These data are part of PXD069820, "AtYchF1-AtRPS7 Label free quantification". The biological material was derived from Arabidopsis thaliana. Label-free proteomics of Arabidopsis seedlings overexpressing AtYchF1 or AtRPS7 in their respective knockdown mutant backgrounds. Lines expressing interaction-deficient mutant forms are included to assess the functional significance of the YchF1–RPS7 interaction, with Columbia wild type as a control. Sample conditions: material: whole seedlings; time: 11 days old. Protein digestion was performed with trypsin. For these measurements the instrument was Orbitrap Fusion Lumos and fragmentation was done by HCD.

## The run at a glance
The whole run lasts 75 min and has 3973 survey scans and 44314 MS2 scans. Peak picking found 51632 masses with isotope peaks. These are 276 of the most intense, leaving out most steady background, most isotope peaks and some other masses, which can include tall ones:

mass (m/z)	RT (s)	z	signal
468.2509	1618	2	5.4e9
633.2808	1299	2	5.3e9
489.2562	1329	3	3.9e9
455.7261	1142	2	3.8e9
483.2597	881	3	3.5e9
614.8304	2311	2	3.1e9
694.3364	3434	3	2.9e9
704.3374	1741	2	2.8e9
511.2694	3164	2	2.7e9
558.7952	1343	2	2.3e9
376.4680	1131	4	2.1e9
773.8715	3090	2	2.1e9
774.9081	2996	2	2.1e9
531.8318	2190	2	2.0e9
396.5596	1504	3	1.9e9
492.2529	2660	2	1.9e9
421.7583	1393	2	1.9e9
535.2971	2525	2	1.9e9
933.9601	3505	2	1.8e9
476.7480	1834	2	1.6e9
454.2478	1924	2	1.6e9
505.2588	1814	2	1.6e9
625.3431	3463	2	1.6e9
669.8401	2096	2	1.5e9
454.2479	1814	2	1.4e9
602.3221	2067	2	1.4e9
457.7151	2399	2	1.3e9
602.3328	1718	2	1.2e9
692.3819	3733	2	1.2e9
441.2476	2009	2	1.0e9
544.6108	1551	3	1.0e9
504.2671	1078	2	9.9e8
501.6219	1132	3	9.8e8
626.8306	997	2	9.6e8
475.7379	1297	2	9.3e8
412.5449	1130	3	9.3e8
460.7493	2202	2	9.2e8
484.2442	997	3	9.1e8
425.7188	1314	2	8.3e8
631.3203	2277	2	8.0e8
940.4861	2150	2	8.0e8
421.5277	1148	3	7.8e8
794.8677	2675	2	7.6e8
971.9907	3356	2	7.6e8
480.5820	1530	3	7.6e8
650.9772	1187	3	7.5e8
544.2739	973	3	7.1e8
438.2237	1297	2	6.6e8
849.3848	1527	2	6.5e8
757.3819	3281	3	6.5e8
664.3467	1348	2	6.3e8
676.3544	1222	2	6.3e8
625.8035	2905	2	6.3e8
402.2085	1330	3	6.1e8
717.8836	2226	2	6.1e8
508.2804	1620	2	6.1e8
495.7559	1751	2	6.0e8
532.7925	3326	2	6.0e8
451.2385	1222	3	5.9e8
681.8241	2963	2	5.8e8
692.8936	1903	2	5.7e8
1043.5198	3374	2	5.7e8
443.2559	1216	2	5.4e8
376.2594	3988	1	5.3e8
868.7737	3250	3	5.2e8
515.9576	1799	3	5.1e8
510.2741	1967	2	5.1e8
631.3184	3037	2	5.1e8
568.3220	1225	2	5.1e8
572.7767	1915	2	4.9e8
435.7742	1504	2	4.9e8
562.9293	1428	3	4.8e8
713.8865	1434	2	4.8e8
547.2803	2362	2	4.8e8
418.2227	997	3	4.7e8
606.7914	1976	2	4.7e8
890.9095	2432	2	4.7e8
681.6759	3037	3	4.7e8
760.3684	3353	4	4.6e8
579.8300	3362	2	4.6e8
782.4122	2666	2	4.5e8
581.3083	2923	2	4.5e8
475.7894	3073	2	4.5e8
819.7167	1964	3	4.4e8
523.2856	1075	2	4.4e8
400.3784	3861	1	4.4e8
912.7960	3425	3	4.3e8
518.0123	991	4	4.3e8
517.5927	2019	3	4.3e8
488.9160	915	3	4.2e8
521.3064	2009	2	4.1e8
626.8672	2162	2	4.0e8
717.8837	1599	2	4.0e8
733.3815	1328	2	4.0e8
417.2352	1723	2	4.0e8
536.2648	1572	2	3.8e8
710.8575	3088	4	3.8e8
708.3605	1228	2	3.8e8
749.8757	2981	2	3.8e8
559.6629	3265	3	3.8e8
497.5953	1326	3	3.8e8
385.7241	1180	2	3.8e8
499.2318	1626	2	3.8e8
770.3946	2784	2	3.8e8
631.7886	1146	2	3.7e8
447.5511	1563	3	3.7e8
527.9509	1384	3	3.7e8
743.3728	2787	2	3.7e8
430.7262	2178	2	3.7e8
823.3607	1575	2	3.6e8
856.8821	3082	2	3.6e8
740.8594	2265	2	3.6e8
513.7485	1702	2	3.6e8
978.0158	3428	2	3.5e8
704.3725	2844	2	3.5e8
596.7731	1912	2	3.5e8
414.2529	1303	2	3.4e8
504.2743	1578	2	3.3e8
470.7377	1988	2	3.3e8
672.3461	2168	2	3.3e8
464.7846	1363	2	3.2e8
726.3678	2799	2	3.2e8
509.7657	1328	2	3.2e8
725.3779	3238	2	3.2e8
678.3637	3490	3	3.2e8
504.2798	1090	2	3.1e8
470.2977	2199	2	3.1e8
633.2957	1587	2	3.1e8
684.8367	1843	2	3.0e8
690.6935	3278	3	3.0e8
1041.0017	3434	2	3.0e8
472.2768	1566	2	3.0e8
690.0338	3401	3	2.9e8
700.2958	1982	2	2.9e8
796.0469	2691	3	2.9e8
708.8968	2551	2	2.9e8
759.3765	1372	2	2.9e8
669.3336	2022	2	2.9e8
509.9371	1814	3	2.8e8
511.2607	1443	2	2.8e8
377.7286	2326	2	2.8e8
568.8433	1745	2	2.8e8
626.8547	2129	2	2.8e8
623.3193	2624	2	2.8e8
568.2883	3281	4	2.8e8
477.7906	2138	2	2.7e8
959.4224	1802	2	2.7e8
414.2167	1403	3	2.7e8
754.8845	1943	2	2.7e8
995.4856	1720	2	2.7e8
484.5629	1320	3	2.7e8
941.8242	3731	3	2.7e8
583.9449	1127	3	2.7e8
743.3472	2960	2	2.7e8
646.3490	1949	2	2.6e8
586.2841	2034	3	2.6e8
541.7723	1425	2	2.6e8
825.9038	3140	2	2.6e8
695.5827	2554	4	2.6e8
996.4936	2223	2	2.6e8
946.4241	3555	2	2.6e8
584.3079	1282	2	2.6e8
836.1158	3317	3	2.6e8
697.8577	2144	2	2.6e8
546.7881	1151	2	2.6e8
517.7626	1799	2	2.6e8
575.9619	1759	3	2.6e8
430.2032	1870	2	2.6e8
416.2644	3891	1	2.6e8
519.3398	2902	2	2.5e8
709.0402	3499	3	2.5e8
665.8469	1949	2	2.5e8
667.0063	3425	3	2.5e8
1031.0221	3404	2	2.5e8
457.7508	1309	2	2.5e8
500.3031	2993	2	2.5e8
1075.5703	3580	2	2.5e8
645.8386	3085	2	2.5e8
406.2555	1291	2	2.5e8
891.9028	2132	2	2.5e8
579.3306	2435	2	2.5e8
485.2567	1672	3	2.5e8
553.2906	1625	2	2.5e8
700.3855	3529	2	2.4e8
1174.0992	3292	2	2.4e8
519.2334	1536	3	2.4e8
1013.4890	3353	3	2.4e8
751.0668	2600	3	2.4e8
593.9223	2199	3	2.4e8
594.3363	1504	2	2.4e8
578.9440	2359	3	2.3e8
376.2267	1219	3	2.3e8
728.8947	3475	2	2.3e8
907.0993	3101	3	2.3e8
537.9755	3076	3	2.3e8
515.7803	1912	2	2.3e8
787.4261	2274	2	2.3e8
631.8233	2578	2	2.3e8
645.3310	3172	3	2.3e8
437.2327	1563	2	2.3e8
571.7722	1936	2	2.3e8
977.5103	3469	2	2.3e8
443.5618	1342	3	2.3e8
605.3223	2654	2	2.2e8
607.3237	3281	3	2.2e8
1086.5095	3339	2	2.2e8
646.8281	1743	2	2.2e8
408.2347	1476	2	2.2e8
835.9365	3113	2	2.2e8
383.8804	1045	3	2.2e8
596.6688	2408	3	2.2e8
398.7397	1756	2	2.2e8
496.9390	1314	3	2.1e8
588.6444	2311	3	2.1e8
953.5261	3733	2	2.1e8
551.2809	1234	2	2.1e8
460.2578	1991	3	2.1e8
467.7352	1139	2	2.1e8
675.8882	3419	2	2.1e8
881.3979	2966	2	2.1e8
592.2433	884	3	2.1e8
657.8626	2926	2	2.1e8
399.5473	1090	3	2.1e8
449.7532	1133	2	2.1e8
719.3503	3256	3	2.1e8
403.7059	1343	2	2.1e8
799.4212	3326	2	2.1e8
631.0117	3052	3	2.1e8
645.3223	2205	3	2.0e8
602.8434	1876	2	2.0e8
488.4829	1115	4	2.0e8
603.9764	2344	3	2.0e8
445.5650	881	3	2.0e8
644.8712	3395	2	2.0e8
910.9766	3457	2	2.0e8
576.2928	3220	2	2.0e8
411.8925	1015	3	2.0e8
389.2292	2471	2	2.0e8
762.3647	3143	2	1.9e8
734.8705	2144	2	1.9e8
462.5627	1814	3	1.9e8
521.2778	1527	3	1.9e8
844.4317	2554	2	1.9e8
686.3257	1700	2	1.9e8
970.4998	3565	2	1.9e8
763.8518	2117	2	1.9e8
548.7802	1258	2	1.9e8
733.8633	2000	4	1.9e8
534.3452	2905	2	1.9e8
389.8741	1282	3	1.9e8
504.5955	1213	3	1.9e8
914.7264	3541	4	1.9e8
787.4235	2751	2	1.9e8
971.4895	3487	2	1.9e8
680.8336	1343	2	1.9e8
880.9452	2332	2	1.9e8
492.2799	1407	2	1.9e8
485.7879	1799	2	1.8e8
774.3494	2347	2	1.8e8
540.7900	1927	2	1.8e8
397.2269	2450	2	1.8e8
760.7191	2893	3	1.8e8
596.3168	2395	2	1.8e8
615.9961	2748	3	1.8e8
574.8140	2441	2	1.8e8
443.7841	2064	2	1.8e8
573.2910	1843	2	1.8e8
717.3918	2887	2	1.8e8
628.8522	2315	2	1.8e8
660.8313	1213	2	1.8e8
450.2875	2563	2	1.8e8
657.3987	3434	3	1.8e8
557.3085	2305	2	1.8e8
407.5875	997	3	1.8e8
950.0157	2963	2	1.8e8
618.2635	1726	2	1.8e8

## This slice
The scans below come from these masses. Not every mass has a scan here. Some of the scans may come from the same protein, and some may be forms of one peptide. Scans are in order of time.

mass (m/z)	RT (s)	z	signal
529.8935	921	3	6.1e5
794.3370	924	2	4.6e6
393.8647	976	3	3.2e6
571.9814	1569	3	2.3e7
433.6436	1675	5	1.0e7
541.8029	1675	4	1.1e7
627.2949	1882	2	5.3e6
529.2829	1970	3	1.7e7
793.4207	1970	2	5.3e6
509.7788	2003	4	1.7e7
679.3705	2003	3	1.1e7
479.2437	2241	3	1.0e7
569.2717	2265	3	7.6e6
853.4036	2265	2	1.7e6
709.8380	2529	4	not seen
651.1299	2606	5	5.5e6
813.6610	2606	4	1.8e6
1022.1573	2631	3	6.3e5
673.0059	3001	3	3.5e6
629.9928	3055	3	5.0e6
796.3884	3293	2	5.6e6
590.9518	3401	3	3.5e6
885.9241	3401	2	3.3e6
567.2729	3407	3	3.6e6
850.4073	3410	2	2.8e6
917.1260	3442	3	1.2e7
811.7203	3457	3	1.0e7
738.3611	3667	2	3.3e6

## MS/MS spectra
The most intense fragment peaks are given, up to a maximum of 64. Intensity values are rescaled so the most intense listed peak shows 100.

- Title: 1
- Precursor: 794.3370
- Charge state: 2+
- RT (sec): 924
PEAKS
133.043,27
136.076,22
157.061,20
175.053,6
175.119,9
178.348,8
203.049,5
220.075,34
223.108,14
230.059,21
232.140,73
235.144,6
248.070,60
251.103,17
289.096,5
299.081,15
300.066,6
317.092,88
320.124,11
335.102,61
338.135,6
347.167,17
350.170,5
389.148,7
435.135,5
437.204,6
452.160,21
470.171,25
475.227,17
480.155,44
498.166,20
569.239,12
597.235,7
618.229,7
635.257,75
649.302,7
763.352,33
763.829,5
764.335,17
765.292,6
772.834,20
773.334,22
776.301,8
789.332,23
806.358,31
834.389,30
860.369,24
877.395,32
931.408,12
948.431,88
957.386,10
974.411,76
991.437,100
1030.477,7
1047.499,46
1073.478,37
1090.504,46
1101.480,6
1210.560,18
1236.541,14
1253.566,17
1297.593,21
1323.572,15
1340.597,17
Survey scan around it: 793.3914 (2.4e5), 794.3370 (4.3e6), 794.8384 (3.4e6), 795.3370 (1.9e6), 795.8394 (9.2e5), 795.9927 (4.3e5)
Plausible peptides: {"C(cam)SSYVNAK(carb)C(cam)QDGR": "good"}
Protein: Beta-glucosidase 23 (BGLU23, Q9SR37)
Ions assigned: y8 = 991.437, b3-H2O = 317.092, y8-NH3 = 974.411, y5 = 635.257, y2 = 232.140, b3 = 335.102, b2 = 248.070, y9 = 1090.504, b4-H2O = 480.155, y9-NH3 = 1073.478, a2 = 220.075, y7 = 877.395, y6 = 806.358, a1 = 133.043, a4 = 470.171, y7-NH3 = 860.369, y6-NH3 = 789.332, imm. Y = 136.076, b2-H2O = 230.059, b4 = 498.166, y10 = 1253.566, internal SY = 251.103, y3 = 347.167, y4 = 475.227, y11 = 1340.597, y11-NH3 = 1323.572, y10-NH3 = 1236.541, internal SY-CO = 223.108, a5 = 569.239, internal SSY-H2O = 320.124, y1 = 175.119, y5-NH3 = 618.229, b5 = 597.235, internal SSYV = 437.204, b7-NH3 = 765.292, internal SSY = 338.135, internal C(cam)Q = 289.096, internal SYV = 350.170

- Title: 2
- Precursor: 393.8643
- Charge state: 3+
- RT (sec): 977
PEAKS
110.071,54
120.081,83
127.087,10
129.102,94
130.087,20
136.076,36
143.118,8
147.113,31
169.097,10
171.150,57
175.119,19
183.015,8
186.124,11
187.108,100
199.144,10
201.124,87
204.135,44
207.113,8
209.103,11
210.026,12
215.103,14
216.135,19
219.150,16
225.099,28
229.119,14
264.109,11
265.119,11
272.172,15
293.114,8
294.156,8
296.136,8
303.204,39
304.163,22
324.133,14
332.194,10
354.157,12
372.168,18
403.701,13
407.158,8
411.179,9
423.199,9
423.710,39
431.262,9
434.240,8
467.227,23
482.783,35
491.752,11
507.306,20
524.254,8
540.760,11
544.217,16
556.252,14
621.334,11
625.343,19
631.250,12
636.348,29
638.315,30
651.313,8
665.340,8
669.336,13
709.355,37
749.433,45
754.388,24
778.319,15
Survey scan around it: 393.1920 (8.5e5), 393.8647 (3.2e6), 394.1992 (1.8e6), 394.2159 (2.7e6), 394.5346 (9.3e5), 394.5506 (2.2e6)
Plausible peptides: {"VFSHAGYDVGK": "firm"}
Protein: Beta-glucosidase 23 (BGLU23, Q9SR37)
Ions assigned: y2-NH3 = 187.108, y1-H2O = 129.102, imm. F = 120.081, imm. H = 110.071, y2 = 204.135, y8^2+ = 423.710, y3 = 303.204, y7 = 709.355, imm. Y = 136.076, y1 = 147.113, y6 = 638.315, y9^2+ = 467.227, y1-NH3 = 130.087, internal FSH = 372.168, a2 = 219.150, internal FSH-H2O = 354.157, y2-H2O = 186.124, y10^2+ = 540.760, internal SHA = 296.136, internal AGYD = 407.158

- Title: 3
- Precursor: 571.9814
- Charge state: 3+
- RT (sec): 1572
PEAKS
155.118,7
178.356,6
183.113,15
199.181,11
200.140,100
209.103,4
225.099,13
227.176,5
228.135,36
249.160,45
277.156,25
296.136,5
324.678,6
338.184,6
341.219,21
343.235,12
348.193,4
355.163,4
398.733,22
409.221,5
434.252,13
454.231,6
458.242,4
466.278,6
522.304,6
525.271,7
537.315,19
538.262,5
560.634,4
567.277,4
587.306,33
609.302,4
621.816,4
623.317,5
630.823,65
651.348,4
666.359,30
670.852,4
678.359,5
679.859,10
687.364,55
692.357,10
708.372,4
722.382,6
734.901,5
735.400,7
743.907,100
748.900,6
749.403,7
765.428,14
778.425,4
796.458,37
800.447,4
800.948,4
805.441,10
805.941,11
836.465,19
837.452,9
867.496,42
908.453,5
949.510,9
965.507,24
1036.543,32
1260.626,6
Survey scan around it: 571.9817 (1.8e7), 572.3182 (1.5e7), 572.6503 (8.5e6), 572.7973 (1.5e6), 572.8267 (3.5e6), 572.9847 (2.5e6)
Plausible peptides: {"NLLISHAEAVEAYRK": "firm"}
Protein: Beta-glucosidase 23 (BGLU23, Q9SR37)
Ions assigned: y13^2+ = 743.907, a2 = 200.140, y11^2+ = 630.823, y12^2+ = 687.364, b2 = 228.135, y10^2+ = 587.306, y9 = 1036.543, y5 = 666.359, y8 = 965.507, b3 = 341.219, y7 = 836.465, y4 = 537.315, y6 = 765.428, internal SH = 225.099, internal LL-CO = 199.181, b9 = 949.510, y13-H2O^2+ isotope = 735.400, y3 = 466.278, y11 = 1260.626, internal ISH = 338.184, y5-H2O^2+ = 324.678, internal ISHA = 409.221, internal SHA = 296.136, y12-H2O^2+ = 678.359, internal LL = 227.176, y13-H2O^2+ = 734.901, y14^2+ isotope = 800.948, y14^2+ = 800.447, internal HA = 209.103, y11-H2O^2+ = 621.816

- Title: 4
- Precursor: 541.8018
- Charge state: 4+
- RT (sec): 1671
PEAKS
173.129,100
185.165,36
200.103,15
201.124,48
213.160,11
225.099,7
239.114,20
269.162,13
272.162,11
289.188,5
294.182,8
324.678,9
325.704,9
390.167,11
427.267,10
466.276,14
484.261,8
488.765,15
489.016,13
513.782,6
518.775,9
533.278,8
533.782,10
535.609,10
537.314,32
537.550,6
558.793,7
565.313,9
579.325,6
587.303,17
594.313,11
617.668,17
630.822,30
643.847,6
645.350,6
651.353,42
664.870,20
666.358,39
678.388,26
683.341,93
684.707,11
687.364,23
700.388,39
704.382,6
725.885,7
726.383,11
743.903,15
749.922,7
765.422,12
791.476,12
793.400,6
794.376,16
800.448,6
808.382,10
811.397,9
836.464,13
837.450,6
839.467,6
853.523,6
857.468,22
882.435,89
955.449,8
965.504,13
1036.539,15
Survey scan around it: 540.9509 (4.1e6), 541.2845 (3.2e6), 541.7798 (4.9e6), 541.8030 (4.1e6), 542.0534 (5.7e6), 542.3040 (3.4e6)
Against scan 3, the neutral mass is about 450.26 Da heavier. The peaks in common include scan 3's y7, y8, y9, y10^2+, y11^2+, y12^2+, y13^2+ and y14^2+. Moved by the same mass: scan 3's b2 to 678.388 (b6 here), b3 to 791.476 (b7 here).
Plausible peptides: {"LVTHNLLISHAEAVEAYRK": "firm"}
Protein: Beta-glucosidase 23 (BGLU23, Q9SR37)
Ions assigned: internal VT-CO = 173.129, internal VT = 201.124, y17^3+ = 651.353, y5 = 666.358, b13^2+ = 700.388, a2 = 185.165, y4 = 537.314, y11^2+ = 630.822, b6 = 678.388, y12^2+ = 687.364, y15^2+ = 857.468, b12^2+ = 664.870, internal TH = 239.114, y10^2+ = 587.303, y16^3+ = 617.668, y13^2+ = 743.903, y9 = 1036.539, y17^4+ = 488.765, y3 = 466.276, y4^2+ = 269.162, y17^4+ isotope = 489.016, y8 = 965.504, y7 = 836.464, b7 = 791.476, y6 = 765.422, b2 = 213.160, b5 = 565.313, y9^2+ = 518.775, y5-H2O^2+ = 324.678, internal SH = 225.099, b14^2+ = 749.922, y14^2+ = 800.448, precursor-NH3^4+ = 537.550

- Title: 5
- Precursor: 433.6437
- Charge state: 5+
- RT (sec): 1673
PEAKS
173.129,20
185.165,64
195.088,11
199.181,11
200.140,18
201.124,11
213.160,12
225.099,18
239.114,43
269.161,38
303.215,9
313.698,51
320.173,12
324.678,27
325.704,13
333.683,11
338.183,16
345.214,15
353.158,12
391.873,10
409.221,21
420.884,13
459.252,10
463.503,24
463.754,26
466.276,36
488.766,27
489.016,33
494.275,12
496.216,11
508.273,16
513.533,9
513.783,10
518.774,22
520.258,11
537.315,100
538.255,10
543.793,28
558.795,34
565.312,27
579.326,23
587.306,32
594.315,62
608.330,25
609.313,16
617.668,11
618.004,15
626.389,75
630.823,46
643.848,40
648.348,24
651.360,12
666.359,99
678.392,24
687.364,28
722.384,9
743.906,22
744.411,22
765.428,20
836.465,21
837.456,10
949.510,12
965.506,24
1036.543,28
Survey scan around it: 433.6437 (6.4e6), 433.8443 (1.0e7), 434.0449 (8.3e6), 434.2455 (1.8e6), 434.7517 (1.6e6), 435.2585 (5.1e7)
The same neutral mass as scan 4, in a different charge state and at about the same time. Shared peaks include that scan's y8, y9, y9^2+, y10^2+, y11^2+, y12^2+, y13^2+ and y16^3+.
Plausible peptides: {"LVTHNLLISHAEAVEAYRK": "firm"}
Protein: Beta-glucosidase 23 (BGLU23, Q9SR37)
Ions assigned: y4 = 537.315, y5 = 666.359, a2 = 185.165, y11^2+ = 630.823, internal TH = 239.114, y4^2+ = 269.161, y3 = 466.276, y10^2+ = 587.306, y12^2+ = 687.364, y9 = 1036.543, y5-H2O^2+ = 324.678, b5 = 565.312, y5-H2O = 648.348, b6 = 678.392, y8 = 965.506, y9^2+ = 518.774, y13^2+ = 743.906, y13^2+ isotope = 744.411, y7 = 836.465, internal ISHA = 409.221, internal VT-CO = 173.129, y6 = 765.428, internal SH = 225.099, internal VTH = 338.183, y16^3+ isotope = 618.004, y11^3+ = 420.884, internal THN = 353.158, internal YR = 320.173, b2 = 213.160, y16^3+ = 617.668, internal VT = 201.124, y5^2+ = 333.683, y10^3+ = 391.873, y2 = 303.215

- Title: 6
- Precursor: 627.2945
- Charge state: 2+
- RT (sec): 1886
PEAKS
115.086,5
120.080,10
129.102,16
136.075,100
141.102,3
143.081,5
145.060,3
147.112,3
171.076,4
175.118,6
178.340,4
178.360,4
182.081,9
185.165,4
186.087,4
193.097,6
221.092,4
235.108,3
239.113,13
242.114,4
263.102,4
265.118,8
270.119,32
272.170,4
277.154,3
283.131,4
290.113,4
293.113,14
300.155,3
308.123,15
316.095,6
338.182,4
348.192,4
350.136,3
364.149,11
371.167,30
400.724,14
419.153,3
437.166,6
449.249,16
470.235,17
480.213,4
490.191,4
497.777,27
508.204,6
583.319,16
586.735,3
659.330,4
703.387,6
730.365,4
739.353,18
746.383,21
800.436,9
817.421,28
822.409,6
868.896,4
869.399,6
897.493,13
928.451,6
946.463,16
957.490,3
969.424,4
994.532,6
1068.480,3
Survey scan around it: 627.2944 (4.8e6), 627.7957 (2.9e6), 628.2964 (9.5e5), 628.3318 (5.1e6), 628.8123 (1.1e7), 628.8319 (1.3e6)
Plausible peptides: {"SGYEAYLVTHN": "firm"}
Protein: Beta-glucosidase 23 (BGLU23, Q9SR37)
Ions assigned: imm. Y = 136.075, y2 = 270.119, y3 = 371.167, y7 = 817.421, y6 = 746.383, y4 = 470.235, y8 = 946.463, y5 = 583.319, b3 = 308.123, internal YE = 293.113, internal TH = 239.113, internal YEA = 364.149, internal YE-CO = 265.118, b5 = 508.204, internal GY-CO = 193.097, y8-H2O = 928.451, b4 = 437.166, internal VTH = 338.182, b5-H2O = 490.191, internal AYL = 348.192, b3-H2O = 290.113, internal GY = 221.092, b4-H2O = 419.153, internal AY = 235.108, b2 = 145.060, internal YL = 277.154, internal GYE = 350.136

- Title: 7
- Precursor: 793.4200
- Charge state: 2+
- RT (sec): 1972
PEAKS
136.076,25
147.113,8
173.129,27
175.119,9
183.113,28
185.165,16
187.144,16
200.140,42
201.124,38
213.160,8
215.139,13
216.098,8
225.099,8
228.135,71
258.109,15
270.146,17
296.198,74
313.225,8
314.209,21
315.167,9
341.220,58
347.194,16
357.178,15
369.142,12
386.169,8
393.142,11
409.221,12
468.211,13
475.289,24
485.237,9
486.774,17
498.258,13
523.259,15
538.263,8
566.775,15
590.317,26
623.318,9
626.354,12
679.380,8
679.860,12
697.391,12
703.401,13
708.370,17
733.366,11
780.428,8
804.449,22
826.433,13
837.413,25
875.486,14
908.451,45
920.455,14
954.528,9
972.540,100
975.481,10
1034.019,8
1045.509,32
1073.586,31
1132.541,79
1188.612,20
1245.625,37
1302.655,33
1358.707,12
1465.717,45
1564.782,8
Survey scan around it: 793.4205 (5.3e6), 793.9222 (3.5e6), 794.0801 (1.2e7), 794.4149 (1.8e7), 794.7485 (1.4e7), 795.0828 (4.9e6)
Relative to scan 3, this peptide measures about 128.10 Da lighter. Recurring here: scan 3's b2 and b3. Shifted by that mass: scan 3's y4 to 409.221 (y3 here), y5 to 538.263 (y4 here), y7 to 708.370 (y6 here), y8 to 837.413 (y7 here), y9 to 908.451 (y8 here).
Plausible peptides: {"NLLISHAEAVEAYR": "firm"}
Protein: Beta-glucosidase 23 (BGLU23, Q9SR37)
Ions assigned: y10 = 1132.541, internal LIS-H2O = 296.198, b2 = 228.135, b3 = 341.220, y8 = 908.451, a2 = 200.140, y11 = 1245.625, y9 = 1045.509, y7 = 837.413, imm. Y = 136.076, internal LIS = 314.209, y6 = 708.370, y9^2+ = 523.259, y10^2+ = 566.775, y3 = 409.221, y12^2+ = 679.860, y12 = 1358.707, y1 = 175.119, y11^2+ = 623.318, a3 = 313.225, y4 = 538.263

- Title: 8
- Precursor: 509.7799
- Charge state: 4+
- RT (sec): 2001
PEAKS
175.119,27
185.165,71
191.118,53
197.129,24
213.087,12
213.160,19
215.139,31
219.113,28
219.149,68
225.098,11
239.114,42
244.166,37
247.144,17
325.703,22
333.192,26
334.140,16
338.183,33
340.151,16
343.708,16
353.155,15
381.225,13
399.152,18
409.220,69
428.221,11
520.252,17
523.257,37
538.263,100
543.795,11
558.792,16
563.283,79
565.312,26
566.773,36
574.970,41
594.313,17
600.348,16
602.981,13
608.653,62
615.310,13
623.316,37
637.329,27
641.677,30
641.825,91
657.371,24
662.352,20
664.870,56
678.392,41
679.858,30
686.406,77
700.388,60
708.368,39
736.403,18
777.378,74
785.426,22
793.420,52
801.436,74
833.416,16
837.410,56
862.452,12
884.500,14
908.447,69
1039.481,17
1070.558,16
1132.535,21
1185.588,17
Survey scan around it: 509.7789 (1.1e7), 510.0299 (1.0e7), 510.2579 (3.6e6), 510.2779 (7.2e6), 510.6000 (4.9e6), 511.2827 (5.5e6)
Against scan 4, this peptide measures about 128.09 Da lighter. The peaks in common include that scan's b2, b5, b6, b12^2+ and b13^2+. Shifted by that mass: scan 4's y3 to 338.183 (y2 here), y4 to 409.220 (y3 here), y5 to 538.263 (y4 here), y6 to 637.329 (y5 here), y7 to 708.368 (y6 here).
Plausible peptides: {"LVTHNLLISHAEAVEAYR": "firm"}
Protein: Beta-glucosidase 23 (BGLU23, Q9SR37)
Ions assigned: y4 = 538.263, a2 = 185.165, y8 = 908.447, y3 = 409.220, y16^3+ = 608.653, b13^2+ = 700.388, b12^2+ = 664.870, y7 = 837.410, y14^2+ = 793.420, internal TH = 239.114, b6 = 678.392, y15^3+ = 574.970, y6 = 708.368, y9^2+ = 523.257, y11^2+ = 623.316, y10^2+ = 566.773, y2 = 338.183, y12^2+ = 679.858, y17^3+ = 641.677, y1 = 175.119, y5 = 637.329, b5 = 565.312, y10 = 1132.535, b2 = 213.160, y13^2+ = 736.403, y4-H2O = 520.252, b11^2+ = 600.348, internal THN = 353.155, internal SH = 225.098

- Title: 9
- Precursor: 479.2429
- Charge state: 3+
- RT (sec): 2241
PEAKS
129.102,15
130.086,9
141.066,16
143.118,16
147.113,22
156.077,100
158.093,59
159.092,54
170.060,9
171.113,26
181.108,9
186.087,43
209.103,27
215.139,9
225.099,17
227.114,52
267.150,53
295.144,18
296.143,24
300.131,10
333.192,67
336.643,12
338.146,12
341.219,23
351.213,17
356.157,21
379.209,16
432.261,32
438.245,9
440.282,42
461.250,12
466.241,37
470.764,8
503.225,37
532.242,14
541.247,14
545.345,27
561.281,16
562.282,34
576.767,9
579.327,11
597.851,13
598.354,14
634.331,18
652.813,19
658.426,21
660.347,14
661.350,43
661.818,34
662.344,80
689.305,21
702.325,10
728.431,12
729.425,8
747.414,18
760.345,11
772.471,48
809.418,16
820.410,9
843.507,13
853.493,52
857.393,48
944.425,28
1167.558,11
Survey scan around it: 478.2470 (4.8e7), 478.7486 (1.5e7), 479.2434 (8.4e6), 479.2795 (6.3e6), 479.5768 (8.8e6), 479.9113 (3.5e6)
Plausible peptides: {"IGIAHSPAWFEAH": "firm"}
Protein: Beta-glucosidase 23 (BGLU23, Q9SR37) (or a close relative)
Ions assigned: y1 = 156.077, imm. W = 159.092, y2 = 227.114, y7 = 857.393, y4 = 503.225, y12^2+ = 661.818, y8 = 944.425, y2-H2O = 209.103, b2 = 171.113, y5 = 689.305, y3 = 356.157, y12-H2O^2+ = 652.813, b8 = 747.414, internal GIAH = 379.209, a2 = 143.118, y9^2+ = 541.247, y9-H2O^2+ = 532.242, y3-H2O = 338.146, y6 = 760.345, b6 = 579.327, internal PAWFEA = 702.325, y10^2+ = 576.767

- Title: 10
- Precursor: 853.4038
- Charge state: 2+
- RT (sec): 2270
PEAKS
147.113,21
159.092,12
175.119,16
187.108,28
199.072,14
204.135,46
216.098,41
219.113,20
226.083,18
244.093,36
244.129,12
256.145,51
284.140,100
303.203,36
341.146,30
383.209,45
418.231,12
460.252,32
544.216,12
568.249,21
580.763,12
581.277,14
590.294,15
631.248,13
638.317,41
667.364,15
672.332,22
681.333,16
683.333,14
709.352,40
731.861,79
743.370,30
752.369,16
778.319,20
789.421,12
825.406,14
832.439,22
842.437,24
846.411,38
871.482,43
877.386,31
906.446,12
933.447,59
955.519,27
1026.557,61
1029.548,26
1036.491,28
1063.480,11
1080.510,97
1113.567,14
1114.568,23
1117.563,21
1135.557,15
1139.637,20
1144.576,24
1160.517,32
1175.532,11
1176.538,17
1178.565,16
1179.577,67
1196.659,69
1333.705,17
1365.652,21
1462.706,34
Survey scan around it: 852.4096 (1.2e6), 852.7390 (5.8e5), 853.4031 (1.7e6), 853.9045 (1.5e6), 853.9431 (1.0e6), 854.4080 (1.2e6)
Relative to scan 2, this peptide measures about 526.22 Da heavier. The peaks in common include that scan's y1, y2, y3, y6 and y7.
Plausible peptides: {"NEPWVFSHAGYDVGK": "firm"}
Protein: Beta-glucosidase 23 (BGLU23, Q9SR37)
Ions assigned: internal PW = 284.140, y10 = 1080.510, y13^2+ = 731.861, y11 = 1179.577, y9 = 933.447, internal PW-CO = 256.145, y2 = 204.135, internal PWV = 383.209, y6 = 638.317, a2 = 216.098, y7 = 709.352, y8 = 846.411, b2 = 244.093, y3 = 303.203, y13 = 1462.706, b3 = 341.146, y2-NH3 = 187.108, y12 = 1365.652, y1 = 147.113, b2-H2O = 226.083, y11^2+ = 590.294, y12^2+ = 683.333, imm. W = 159.092, y4 = 418.231, y10-NH3 = 1063.480

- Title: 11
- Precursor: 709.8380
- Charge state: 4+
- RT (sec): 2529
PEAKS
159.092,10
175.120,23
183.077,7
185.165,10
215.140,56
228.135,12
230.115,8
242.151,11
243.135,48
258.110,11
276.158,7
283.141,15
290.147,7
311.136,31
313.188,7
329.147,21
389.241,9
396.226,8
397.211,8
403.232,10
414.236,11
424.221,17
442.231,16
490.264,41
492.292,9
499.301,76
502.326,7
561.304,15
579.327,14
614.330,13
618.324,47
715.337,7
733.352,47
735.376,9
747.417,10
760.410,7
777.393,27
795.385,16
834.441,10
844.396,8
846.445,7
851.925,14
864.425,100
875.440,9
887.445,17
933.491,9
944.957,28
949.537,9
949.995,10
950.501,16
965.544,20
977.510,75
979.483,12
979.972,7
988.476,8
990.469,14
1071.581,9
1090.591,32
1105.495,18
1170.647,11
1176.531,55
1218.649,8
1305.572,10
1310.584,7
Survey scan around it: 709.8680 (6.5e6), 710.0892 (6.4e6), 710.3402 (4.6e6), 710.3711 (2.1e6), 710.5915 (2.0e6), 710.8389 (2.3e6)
Plausible peptides: {"IGIAHSPAWFEAH(cam)DLADSQDGASIDR": "tentative", "IGIAHSPAWFE(cam)AHDLADSQDGASIDR": "speculative"}
Same sequence; the site is what is uncertain.
Protein: Beta-glucosidase 23 (BGLU23, Q9SR37), if the peptide is right
Ions assigned for the first candidate: y6 = 618.324, y7 = 733.352, y4 = 490.264, b17^2+ = 944.957, y1 = 175.120, b16^2+ = 887.445, b14^2+ = 795.385, y5 = 561.304, b15^2+ = 851.925, b6 = 579.327, internal GIA = 242.151, imm. W = 159.092, y3 = 403.232, b8 = 747.417, b9 = 933.491, b5 = 492.292, b18^2+ = 988.476, y7-H2O = 715.337, y2 = 290.147

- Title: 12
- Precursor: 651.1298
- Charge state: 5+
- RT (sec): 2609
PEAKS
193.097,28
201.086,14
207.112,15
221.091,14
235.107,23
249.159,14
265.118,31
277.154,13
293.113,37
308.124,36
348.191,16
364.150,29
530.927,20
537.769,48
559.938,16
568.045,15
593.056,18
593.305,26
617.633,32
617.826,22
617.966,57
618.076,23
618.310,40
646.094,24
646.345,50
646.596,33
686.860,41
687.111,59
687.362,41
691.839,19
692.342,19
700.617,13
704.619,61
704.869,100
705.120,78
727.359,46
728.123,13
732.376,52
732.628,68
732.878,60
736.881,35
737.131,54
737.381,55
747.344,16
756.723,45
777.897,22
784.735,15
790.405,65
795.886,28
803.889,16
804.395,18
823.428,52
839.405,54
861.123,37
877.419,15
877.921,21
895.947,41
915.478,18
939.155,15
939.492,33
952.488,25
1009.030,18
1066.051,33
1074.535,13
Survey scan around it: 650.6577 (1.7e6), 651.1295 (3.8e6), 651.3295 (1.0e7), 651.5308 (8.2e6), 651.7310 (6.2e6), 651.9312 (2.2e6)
Plausible peptides: {"SGYEAYLVTHNLLISHAEAVEAYRKC(cam)EK": "firm"}
Protein: Beta-glucosidase 23 (BGLU23, Q9SR37)
Ions assigned: y14^2+ = 839.405, y21^3+ = 823.428, y12^2+ = 727.359, y19^3+ = 756.723, y15^2+ = 895.947, y10-H2O^2+ = 618.310, y22^3+ = 861.123, b3 = 308.124, b25^3+ = 939.492, y18^2+ = 1066.051, internal YEA = 364.150, y13^2+ = 795.886, y16^2+ = 952.488, y13^3+ = 530.927, y11^2+ isotope = 692.342, y11^2+ = 691.839, y17^2+ = 1009.030, y23^3+ = 915.478, internal AYL = 348.191, y14^3+ = 559.938, y24^3+ = 939.155

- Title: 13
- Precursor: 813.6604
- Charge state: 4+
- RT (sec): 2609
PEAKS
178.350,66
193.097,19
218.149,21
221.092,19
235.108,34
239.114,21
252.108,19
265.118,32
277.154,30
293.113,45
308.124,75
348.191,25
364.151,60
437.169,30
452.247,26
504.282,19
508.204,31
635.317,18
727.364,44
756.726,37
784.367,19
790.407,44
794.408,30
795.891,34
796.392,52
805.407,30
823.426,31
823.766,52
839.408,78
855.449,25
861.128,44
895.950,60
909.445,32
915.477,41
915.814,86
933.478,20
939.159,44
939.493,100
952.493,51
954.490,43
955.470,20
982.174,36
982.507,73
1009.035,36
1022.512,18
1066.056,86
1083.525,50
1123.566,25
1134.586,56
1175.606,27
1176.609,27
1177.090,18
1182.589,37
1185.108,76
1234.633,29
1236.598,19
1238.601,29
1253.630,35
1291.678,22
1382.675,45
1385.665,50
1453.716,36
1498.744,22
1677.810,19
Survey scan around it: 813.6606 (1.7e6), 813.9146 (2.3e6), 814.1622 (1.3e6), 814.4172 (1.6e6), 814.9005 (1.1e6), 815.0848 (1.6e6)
Same neutral mass as scan 12, at another charge and at about the same time. Recurring here: that scan's y16^2+, y17^2+, y18^2+, y19^3+, y21^3+, y22^3+, y23^3+ and y24^3+.
Plausible peptides: {"SGYEAYLVTHNLLISHAEAVEAYRKC(cam)EK": "firm"}
Protein: Beta-glucosidase 23 (BGLU23, Q9SR37)
Ions assigned: b25^3+ = 939.493, y18^2+ = 1066.056, y23^3+ isotope = 915.814, y14^2+ = 839.408, b22^2+ = 1185.108, b3 = 308.124, y25^3+ isotope = 982.507, y15^2+ = 895.950, internal YEA = 364.151, y19^2+ = 1134.586, y13^2+ isotope = 796.392, y21^3+ isotope = 823.766, y16^2+ = 952.493, y8 = 1083.525, internal YE = 293.113, y11 = 1382.675, b22^3+ = 790.407, y24^3+ = 939.159, y22^3+ = 861.128, y12^2+ = 727.364, y7 = 954.490, y23^3+ = 915.477, y19^3+ = 756.726, y9 = 1182.589, y25^3+ = 982.174, y12 = 1453.716, y17^2+ = 1009.035, y10 = 1253.630, internal AY = 235.108, y13^2+ = 795.891, internal YE-CO = 265.118, y21^3+ = 823.426, b5 = 508.204, internal YL = 277.154, b4 = 437.169, y21^2+ = 1234.633, y20-NH3^2+ = 1176.609, internal AYL = 348.191, internal TH = 239.114, y10-NH3 = 1236.598, internal GY = 221.092, y14 = 1677.810, internal GY-CO = 193.097, internal HN = 252.108

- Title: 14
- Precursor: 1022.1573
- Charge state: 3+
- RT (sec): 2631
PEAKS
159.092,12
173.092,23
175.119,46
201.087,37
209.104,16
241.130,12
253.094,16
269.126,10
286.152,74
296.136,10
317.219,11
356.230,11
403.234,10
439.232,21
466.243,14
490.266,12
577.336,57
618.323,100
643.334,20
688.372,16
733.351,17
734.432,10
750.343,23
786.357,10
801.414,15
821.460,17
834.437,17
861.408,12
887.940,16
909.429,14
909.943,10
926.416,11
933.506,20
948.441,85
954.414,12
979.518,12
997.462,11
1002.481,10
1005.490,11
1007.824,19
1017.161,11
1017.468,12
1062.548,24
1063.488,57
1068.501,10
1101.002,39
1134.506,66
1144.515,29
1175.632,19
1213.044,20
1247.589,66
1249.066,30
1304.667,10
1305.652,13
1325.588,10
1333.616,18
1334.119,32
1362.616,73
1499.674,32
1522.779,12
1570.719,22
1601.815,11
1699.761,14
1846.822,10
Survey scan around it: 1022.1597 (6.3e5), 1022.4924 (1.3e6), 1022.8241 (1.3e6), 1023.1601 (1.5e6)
Plausible peptides: {"GGK(carb)IGIAHSPAWFEAHDLADSQDGASIDR": "tentative", "(carb)-GGKIGIAHSPAWFEAHDLADSQDGASIDR": "speculative"}
Same sequence; the site is what is uncertain.
Protein: Beta-glucosidase 23 (BGLU23, Q9SR37)
Ions assigned for the first candidate: y6 = 618.323, y9 = 948.441, b3 = 286.152, y13 = 1362.616, y11 = 1134.506, y12 = 1247.589, y1 = 175.119, y20^2+ = 1101.002, internal EA = 201.087, y14 = 1499.674, y25^2+ isotope = 1334.119, y21^2+ = 1144.515, y14^2+ = 750.343, internal EA-CO = 173.092, y15 = 1570.719, b5-NH3 = 439.232, y22^2+ = 1213.044, y25^2+ = 1333.616, y7 = 733.351, internal HD = 253.094, internal AH = 209.104, y16 = 1699.761, imm. W = 159.092, y8 = 861.408, y4 = 490.266, y17 = 1846.822, b3-NH3 = 269.126, internal AHS = 296.136, y3 = 403.234

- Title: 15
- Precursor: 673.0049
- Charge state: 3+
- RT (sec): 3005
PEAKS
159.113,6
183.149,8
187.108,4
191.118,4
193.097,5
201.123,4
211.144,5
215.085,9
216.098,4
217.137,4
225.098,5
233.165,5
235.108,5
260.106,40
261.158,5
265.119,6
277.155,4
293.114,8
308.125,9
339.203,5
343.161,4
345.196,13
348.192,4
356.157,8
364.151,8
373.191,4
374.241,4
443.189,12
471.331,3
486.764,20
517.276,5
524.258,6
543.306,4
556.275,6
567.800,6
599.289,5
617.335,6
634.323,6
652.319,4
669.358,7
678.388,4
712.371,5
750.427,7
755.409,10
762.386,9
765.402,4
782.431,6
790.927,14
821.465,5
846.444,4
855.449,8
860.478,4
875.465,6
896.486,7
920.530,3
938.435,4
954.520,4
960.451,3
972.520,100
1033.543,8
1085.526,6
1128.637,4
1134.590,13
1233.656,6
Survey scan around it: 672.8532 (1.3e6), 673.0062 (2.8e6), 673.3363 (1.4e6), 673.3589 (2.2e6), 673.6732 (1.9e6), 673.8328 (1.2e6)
Against scan 6, the neutral mass is about 763.42 Da heavier. Shared peaks include that scan's b3. Moved by the same mass: that scan's y2 to 1033.543 (y9 here), y3 to 1134.590 (y10 here), y4 to 1233.656 (y11 here).
Plausible peptides: {"SGYEAYLVTHNLLISHAE": "firm"}
Protein: Beta-glucosidase 23 (BGLU23, Q9SR37)
Ions assigned: y14^2+ = 790.927, y10 = 1134.590, y4 = 443.189, y13^2+ = 755.409, b3 = 308.125, y3 = 356.157, y15^2+ = 855.449, y9 = 1033.543, internal YEA = 364.151, y8 = 896.486, y6 = 669.358, y10^2+ = 567.800, y5 = 556.275, y11^2+ = 617.335, y11 = 1233.656, y9^2+ = 517.276, y15-H2O^2+ = 846.444, internal AYL = 348.192

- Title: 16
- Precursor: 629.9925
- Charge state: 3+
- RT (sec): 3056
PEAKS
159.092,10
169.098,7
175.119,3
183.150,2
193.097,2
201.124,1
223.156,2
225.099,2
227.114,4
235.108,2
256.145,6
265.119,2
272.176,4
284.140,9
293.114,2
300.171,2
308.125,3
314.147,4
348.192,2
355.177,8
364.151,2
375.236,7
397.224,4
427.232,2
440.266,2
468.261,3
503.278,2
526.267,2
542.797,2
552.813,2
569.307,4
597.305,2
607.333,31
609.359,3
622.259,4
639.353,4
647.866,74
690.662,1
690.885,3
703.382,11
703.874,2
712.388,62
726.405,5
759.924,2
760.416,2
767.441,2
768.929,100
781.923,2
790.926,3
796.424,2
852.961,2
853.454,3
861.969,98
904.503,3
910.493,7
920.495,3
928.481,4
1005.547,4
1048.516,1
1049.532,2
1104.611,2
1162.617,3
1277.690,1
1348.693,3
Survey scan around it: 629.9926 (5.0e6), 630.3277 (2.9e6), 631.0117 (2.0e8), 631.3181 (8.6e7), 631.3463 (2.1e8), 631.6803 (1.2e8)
Compared with scan 15, this peptide measures about 129.04 Da lighter. The peaks in common include scan 15's b3. Moved by the same mass: scan 15's y3 to 227.114 (y2 here), y4 to 314.147 (y3 here), y5 to 427.232 (y4 here), y8 to 767.441 (y7 here), y9 to 904.503 (y8 here).
Plausible peptides: {"SGYEAYLVTHNLLISHA": "good"}
Protein: Beta-glucosidase 23 (BGLU23, Q9SR37)
Ions assigned: y13^2+ = 726.405, y9 = 1005.547, y3 = 314.147, y2 = 227.114, y14^2+ = 790.926, y12^2+ = 690.885, b3 = 308.125, y11^2+ = 609.359, y8 = 904.503, y10 = 1104.611, y9^2+ = 503.278, y7 = 767.441, y10^2+ = 552.813, y4 = 427.232, y14-H2O^2+ = 781.923

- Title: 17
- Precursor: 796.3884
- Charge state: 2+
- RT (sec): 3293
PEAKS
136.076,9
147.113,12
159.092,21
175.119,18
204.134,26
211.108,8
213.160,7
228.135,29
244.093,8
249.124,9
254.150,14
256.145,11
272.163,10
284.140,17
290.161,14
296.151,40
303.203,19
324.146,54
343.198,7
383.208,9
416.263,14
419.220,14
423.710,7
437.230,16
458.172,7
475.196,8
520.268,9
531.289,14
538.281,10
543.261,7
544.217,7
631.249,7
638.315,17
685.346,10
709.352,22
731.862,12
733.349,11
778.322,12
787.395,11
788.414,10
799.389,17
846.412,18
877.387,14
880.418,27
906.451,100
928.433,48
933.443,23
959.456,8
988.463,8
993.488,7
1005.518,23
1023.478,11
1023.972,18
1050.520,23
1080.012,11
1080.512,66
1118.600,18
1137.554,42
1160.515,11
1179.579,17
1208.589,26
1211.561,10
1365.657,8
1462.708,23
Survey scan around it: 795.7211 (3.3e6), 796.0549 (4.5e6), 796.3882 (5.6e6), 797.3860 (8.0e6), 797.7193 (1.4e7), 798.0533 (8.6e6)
Compared with scan 10, the neutral mass is about 114.03 Da lighter. The peaks in common include scan 10's y7, y8, y9, y10, y11, y12, y13 and y13^2+.
Plausible peptides: {"EPWVFSHAGYDVGK": "good"}
Protein: Beta-glucosidase 23 (BGLU23, Q9SR37)
Ions assigned: y10 = 1080.512, y2 = 204.134, y13 = 1462.708, y9 = 933.443, y7 = 709.352, imm. W = 159.092, y3 = 303.203, y8 = 846.412, y6 = 638.315, y11 = 1179.579, y13^2+ = 731.862, y1 = 147.113, imm. Y = 136.076, internal PWV = 383.208, y12 = 1365.657, y8^2+ = 423.710

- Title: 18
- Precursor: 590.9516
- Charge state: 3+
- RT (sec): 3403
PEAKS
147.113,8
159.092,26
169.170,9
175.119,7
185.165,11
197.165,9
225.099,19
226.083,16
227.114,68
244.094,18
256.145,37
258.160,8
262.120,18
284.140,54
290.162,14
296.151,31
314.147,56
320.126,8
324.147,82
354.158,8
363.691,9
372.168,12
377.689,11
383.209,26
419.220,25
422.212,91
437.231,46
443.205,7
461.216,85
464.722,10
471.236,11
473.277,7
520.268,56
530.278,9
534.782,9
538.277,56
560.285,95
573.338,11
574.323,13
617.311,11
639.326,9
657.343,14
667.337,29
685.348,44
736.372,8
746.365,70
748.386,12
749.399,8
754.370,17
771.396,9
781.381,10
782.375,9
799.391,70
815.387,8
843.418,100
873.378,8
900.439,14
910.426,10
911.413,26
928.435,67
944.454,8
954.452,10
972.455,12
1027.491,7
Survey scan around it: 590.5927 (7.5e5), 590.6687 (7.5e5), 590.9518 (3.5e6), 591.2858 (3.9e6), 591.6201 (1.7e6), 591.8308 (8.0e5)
Plausible peptides: {"HWITFNEPWVFSHA": "firm"}
Protein: Beta-glucosidase 23 (BGLU23, Q9SR37)
Ions assigned: y7 = 843.418, y5 = 560.285, y7^2+ = 422.212, y4 = 461.216, b2 = 324.147, b6 = 799.391, y6 = 746.365, y2 = 227.114, b7 = 928.435, b4 = 538.277, y3 = 314.147, b4-H2O = 520.268, internal PW = 284.140, b3 = 437.231, b5 = 685.348, internal PW-CO = 256.145, a2 = 296.151, b5-H2O = 667.337, internal PWV = 383.209, b7-NH3 = 911.413, imm. W = 159.092, b3-H2O = 419.220, internal SH = 225.099, internal NE = 244.094, internal FN = 262.120, internal PWVFSH = 754.370, internal NE-H2O = 226.083, a7 = 900.439, y8 = 972.455, internal FSH = 372.168, internal PWVFS = 617.311, internal VFSH = 471.236, b6-H2O = 781.381, b7^2+ = 464.722, b7-H2O = 910.426, y8-H2O = 954.452, internal PWVF = 530.278, a6 = 771.396, internal FSH-H2O = 354.158, y4-H2O = 443.205

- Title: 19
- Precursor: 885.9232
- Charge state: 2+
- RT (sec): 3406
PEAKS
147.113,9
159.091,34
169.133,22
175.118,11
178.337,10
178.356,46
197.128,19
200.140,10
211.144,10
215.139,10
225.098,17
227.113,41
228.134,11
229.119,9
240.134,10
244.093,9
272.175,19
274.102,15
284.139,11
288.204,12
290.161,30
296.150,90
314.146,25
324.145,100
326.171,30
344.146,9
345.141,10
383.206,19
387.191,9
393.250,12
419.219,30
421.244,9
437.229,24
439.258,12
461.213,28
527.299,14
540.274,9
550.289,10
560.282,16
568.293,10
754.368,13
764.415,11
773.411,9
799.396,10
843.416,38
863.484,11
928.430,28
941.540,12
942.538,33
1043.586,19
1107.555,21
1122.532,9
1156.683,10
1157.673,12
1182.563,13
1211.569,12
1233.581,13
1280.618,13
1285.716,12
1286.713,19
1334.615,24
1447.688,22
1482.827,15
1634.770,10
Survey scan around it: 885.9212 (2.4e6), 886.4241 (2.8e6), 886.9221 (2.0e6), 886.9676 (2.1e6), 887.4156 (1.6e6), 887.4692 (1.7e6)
The same neutral mass as scan 18, at another charge and at about the same time. Shared peaks include scan 18's b3, b6, b7, y2, y3, y4, y5 and y7.
Plausible peptides: {"HWITFNEPWVFSHA": "firm"}
Protein: Beta-glucosidase 23 (BGLU23, Q9SR37)
Ions assigned: b2 = 324.145, a2 = 296.150, y2 = 227.113, y7 = 843.416, imm. W = 159.091, b3-H2O = 419.219, b7 = 928.430, y4 = 461.213, y3 = 314.146, b3 = 437.229, y11 = 1334.615, y12 = 1447.688, internal IT-H2O = 197.128, internal PWV = 383.206, internal SH = 225.098, y5 = 560.282, y10 = 1233.581, internal PWVFSH = 754.368, b9 = 1211.569, internal PW = 284.139, b6 = 799.396, internal IT = 215.139, internal NE = 244.093

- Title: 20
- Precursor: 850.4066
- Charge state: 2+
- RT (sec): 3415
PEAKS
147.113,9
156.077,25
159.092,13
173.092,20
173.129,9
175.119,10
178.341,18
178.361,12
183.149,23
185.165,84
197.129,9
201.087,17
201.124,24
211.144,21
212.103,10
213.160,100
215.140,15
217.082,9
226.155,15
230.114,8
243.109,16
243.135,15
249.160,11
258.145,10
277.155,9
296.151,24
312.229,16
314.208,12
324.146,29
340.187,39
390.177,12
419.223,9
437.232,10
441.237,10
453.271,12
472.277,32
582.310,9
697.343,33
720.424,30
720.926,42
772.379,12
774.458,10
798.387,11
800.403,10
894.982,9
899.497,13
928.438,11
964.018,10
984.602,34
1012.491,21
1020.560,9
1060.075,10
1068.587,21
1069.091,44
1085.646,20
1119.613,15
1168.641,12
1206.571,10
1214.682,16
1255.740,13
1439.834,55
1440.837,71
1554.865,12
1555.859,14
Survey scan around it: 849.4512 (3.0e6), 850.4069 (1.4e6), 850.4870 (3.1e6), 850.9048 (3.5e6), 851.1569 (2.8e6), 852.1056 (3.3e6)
Against scan 19, this peptide measures about 71.03 Da lighter. Shared peaks include that scan's b2, b3 and b7. Moved by the same mass: scan 19's y2 to 156.077 (y1 here), y3 to 243.109 (y2 here), y4 to 390.177 (y3 here), y7 to 772.379 (y6 here).
Plausible peptides: {"HWITFNEPWVFSH": "good"}
Protein: Beta-glucosidase 23 (BGLU23, Q9SR37)
Ions assigned: b2 = 324.146, y1 = 156.077, a2 = 296.151, y2 = 243.109, imm. W = 159.092, y3 = 390.177, y6 = 772.379, b7 = 928.438, b3 = 437.232, b3-H2O = 419.223

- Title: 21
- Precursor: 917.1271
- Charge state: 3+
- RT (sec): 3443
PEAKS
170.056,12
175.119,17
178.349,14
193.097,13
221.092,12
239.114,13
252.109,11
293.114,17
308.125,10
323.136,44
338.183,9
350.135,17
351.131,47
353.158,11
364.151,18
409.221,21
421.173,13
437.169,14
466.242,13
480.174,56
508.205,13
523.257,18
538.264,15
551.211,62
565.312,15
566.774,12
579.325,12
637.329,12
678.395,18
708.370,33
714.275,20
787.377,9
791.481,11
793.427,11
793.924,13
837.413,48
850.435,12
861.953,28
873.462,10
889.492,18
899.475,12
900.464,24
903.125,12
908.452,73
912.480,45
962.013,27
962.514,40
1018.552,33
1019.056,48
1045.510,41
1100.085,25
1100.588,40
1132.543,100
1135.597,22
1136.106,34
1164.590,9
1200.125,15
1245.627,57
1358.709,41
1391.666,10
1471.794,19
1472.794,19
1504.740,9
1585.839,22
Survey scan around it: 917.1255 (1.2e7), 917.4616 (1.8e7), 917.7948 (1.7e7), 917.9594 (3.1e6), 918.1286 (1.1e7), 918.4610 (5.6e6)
Relative to scan 8, this peptide measures about 713.27 Da heavier. The peaks in common include scan 8's y5, y6, y7, y8, y9^2+, y10, y10^2+ and y14^2+. Moved by the same mass: scan 8's b6 to 1391.666 (b12 here).
Plausible peptides: {"(carb)-SGYEAYLVTHNLLISHAEAVEAYR": "good"}
Protein: Beta-glucosidase 23 (BGLU23, Q9SR37)
Ions assigned: y10 = 1132.543, y8 = 908.452, b5 = 551.211, y11 = 1245.627, b4 = 480.174, y7 = 837.413, y18^2+ isotope = 1019.056, b3 = 351.131, y16^2+ = 912.480, a3 = 323.136, y9 = 1045.510, y12 = 1358.709, y19^2+ isotope = 1100.588, y17^2+ isotope = 962.514, y20^2+ isotope = 1136.106, y6 = 708.370, y18^2+ = 1018.552, y15^2+ = 861.953, y17^2+ = 962.013, y19^2+ = 1100.085, y20^2+ = 1135.597, y14 = 1585.839, y3 = 409.221, b6 = 714.275, y13 isotope = 1472.794, y13 = 1471.794, y9^2+ = 523.257, internal YEA = 364.151, internal YE = 293.114, internal GYE = 350.135, y1 = 175.119, y4 = 538.264, y21^2+ = 1200.125, internal GYEA = 421.173, internal THNL = 466.242, internal TH = 239.114, y14^2+ isotope = 793.924, internal GY-CO = 193.097, y10^2+ = 566.774, internal GY = 221.092, y5 = 637.329, b2-H2O = 170.056, internal THN = 353.158, y14^2+ = 793.427, internal HN = 252.109, b12 = 1391.666, b13 = 1504.740, y2 = 338.183

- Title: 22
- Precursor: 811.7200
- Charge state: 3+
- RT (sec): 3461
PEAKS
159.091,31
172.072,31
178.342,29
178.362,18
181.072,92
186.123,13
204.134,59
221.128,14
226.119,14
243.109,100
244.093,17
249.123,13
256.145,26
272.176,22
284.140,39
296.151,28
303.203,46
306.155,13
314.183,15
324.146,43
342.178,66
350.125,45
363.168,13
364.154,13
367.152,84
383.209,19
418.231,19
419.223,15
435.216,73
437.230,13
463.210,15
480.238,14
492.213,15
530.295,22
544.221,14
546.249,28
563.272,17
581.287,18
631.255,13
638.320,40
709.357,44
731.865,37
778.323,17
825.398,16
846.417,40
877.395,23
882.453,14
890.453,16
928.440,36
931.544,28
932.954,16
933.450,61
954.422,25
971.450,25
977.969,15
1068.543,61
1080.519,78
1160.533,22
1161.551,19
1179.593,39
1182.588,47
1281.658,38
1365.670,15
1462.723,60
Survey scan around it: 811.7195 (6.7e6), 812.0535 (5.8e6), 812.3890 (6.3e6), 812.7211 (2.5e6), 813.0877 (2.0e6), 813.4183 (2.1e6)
Relative to scan 10, this peptide measures about 727.35 Da heavier. Recurring here: scan 10's y7, y8, y9, y10, y11, y12, y13 and y13^2+. Moved by the same mass: that scan's b2 to 971.450 (b7 here).
Plausible peptides: {"(carb)-HWITFNEPWVFSHAGYDVGK": "fair"}
Protein: Beta-glucosidase 23 (BGLU23, Q9SR37), if the peptide is right
Ions assigned: b1 = 181.072, b2 = 367.152, y10 = 1080.519, y9 = 933.450, y13 = 1462.723, y2 = 204.134, y3 = 303.203, y7 = 709.357, y8 = 846.417, y6 = 638.320, y11 = 1179.593, internal PW = 284.140, y13^2+ = 731.865, imm. W = 159.091, internal PW-CO = 256.145, b7-NH3 = 954.422, b7 = 971.450, internal PWV = 383.209, y4 = 418.231, b4 = 581.287, b4-H2O = 563.272, internal NE = 244.093, internal TFNE = 492.213, y12 = 1365.670, b3 = 480.238, internal TF-CO = 221.128, internal TF = 249.123, internal TFN = 363.168, y2-H2O = 186.123

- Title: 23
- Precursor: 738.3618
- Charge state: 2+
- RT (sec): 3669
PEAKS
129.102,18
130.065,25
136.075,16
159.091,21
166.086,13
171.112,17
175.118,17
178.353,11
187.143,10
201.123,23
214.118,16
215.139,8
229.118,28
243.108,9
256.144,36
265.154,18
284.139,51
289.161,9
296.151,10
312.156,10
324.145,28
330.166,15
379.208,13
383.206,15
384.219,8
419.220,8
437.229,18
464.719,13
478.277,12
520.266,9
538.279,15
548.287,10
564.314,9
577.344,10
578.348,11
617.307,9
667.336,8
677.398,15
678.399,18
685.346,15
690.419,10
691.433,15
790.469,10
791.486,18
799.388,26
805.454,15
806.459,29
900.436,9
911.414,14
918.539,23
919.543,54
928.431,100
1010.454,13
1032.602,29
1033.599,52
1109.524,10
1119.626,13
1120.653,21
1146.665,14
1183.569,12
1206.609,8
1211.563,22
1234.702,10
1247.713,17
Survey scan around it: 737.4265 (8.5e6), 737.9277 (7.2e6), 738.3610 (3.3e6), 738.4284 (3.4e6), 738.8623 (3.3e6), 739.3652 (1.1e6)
Relative to scan 20, the neutral mass is about 224.09 Da lighter. Recurring here: that scan's b2, b3 and b7. Shifted by that mass: scan 20's y3 to 166.086 (y1 here), y6 to 548.287 (y4 here).
Plausible peptides: {"HWITFNEPWVF": "firm"}
Protein: Beta-glucosidase 23 (BGLU23, Q9SR37) (or a close relative)
Ions assigned: b7 = 928.431, b2 = 324.145, b6 = 799.388, b9 = 1211.563, imm. W = 159.091, y2 = 265.154, b3 = 437.229, internal PWV = 383.206, b5 = 685.346, b4 = 538.279, b7^2+ = 464.719, y1 = 166.086, a9 = 1183.569, a2 = 296.151, y4 = 548.287, b4-H2O = 520.266, a7 = 900.436, b3-H2O = 419.220, b5-H2O = 667.336

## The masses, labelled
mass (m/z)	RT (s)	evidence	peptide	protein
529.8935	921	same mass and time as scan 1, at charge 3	C(cam)SSYVNAK(carb)C(cam)QDGR	BGLU23
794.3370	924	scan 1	C(cam)SSYVNAK(carb)C(cam)QDGR	BGLU23
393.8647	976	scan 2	VFSHAGYDVGK	BGLU23
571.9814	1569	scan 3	NLLISHAEAVEAYRK	BGLU23
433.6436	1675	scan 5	LVTHNLLISHAEAVEAYRK	BGLU23
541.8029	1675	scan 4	LVTHNLLISHAEAVEAYRK	BGLU23
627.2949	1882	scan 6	SGYEAYLVTHN	BGLU23
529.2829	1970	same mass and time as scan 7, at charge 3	NLLISHAEAVEAYR	BGLU23
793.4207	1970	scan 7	NLLISHAEAVEAYR	BGLU23
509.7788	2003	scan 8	LVTHNLLISHAEAVEAYR	BGLU23
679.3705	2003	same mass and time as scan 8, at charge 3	LVTHNLLISHAEAVEAYR	BGLU23
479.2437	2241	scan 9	IGIAHSPAWFEAH	BGLU23 (or a close relative)
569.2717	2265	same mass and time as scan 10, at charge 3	NEPWVFSHAGYDVGK	BGLU23
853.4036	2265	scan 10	NEPWVFSHAGYDVGK	BGLU23
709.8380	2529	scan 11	IGIAHSPAWFEAH(cam)DLADSQDGASIDR (only a guess)	BGLU23, if the peptide is right
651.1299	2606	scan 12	SGYEAYLVTHNLLISHAEAVEAYRKC(cam)EK	BGLU23
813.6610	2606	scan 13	SGYEAYLVTHNLLISHAEAVEAYRKC(cam)EK	BGLU23
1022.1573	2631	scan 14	GGK(carb)IGIAHSPAWFEAHDLADSQDGASIDR (site uncertain)	BGLU23
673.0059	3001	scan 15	SGYEAYLVTHNLLISHAE	BGLU23
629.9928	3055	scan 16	SGYEAYLVTHNLLISHA	BGLU23
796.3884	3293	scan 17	EPWVFSHAGYDVGK	BGLU23
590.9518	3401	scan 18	HWITFNEPWVFSHA	BGLU23
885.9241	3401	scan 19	HWITFNEPWVFSHA	BGLU23
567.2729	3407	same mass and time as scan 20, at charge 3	HWITFNEPWVFSH	BGLU23
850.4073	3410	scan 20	HWITFNEPWVFSH	BGLU23
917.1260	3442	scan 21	(carb)-SGYEAYLVTHNLLISHAEAVEAYR	BGLU23
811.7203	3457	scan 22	(carb)-HWITFNEPWVFSHAGYDVGK (uncertain)	BGLU23, if the peptide is right
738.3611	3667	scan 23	HWITFNEPWVF	BGLU23 (or a close relative)

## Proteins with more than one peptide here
- Scans 1, 2, 3, 4, 5, 6, 7, 8, 9, 10, 12, 13, 14, 15, 16, 17, 18, 19, 20, 21 and 23: 18 peptides of Beta-glucosidase 23 (BGLU23, Q9SR37). These scans cover residues 197-216, 222-262 and 265-293 of its 524 residues. 2 of the peptides could also come from a close relative. Scans 11 and 22 may belong here too.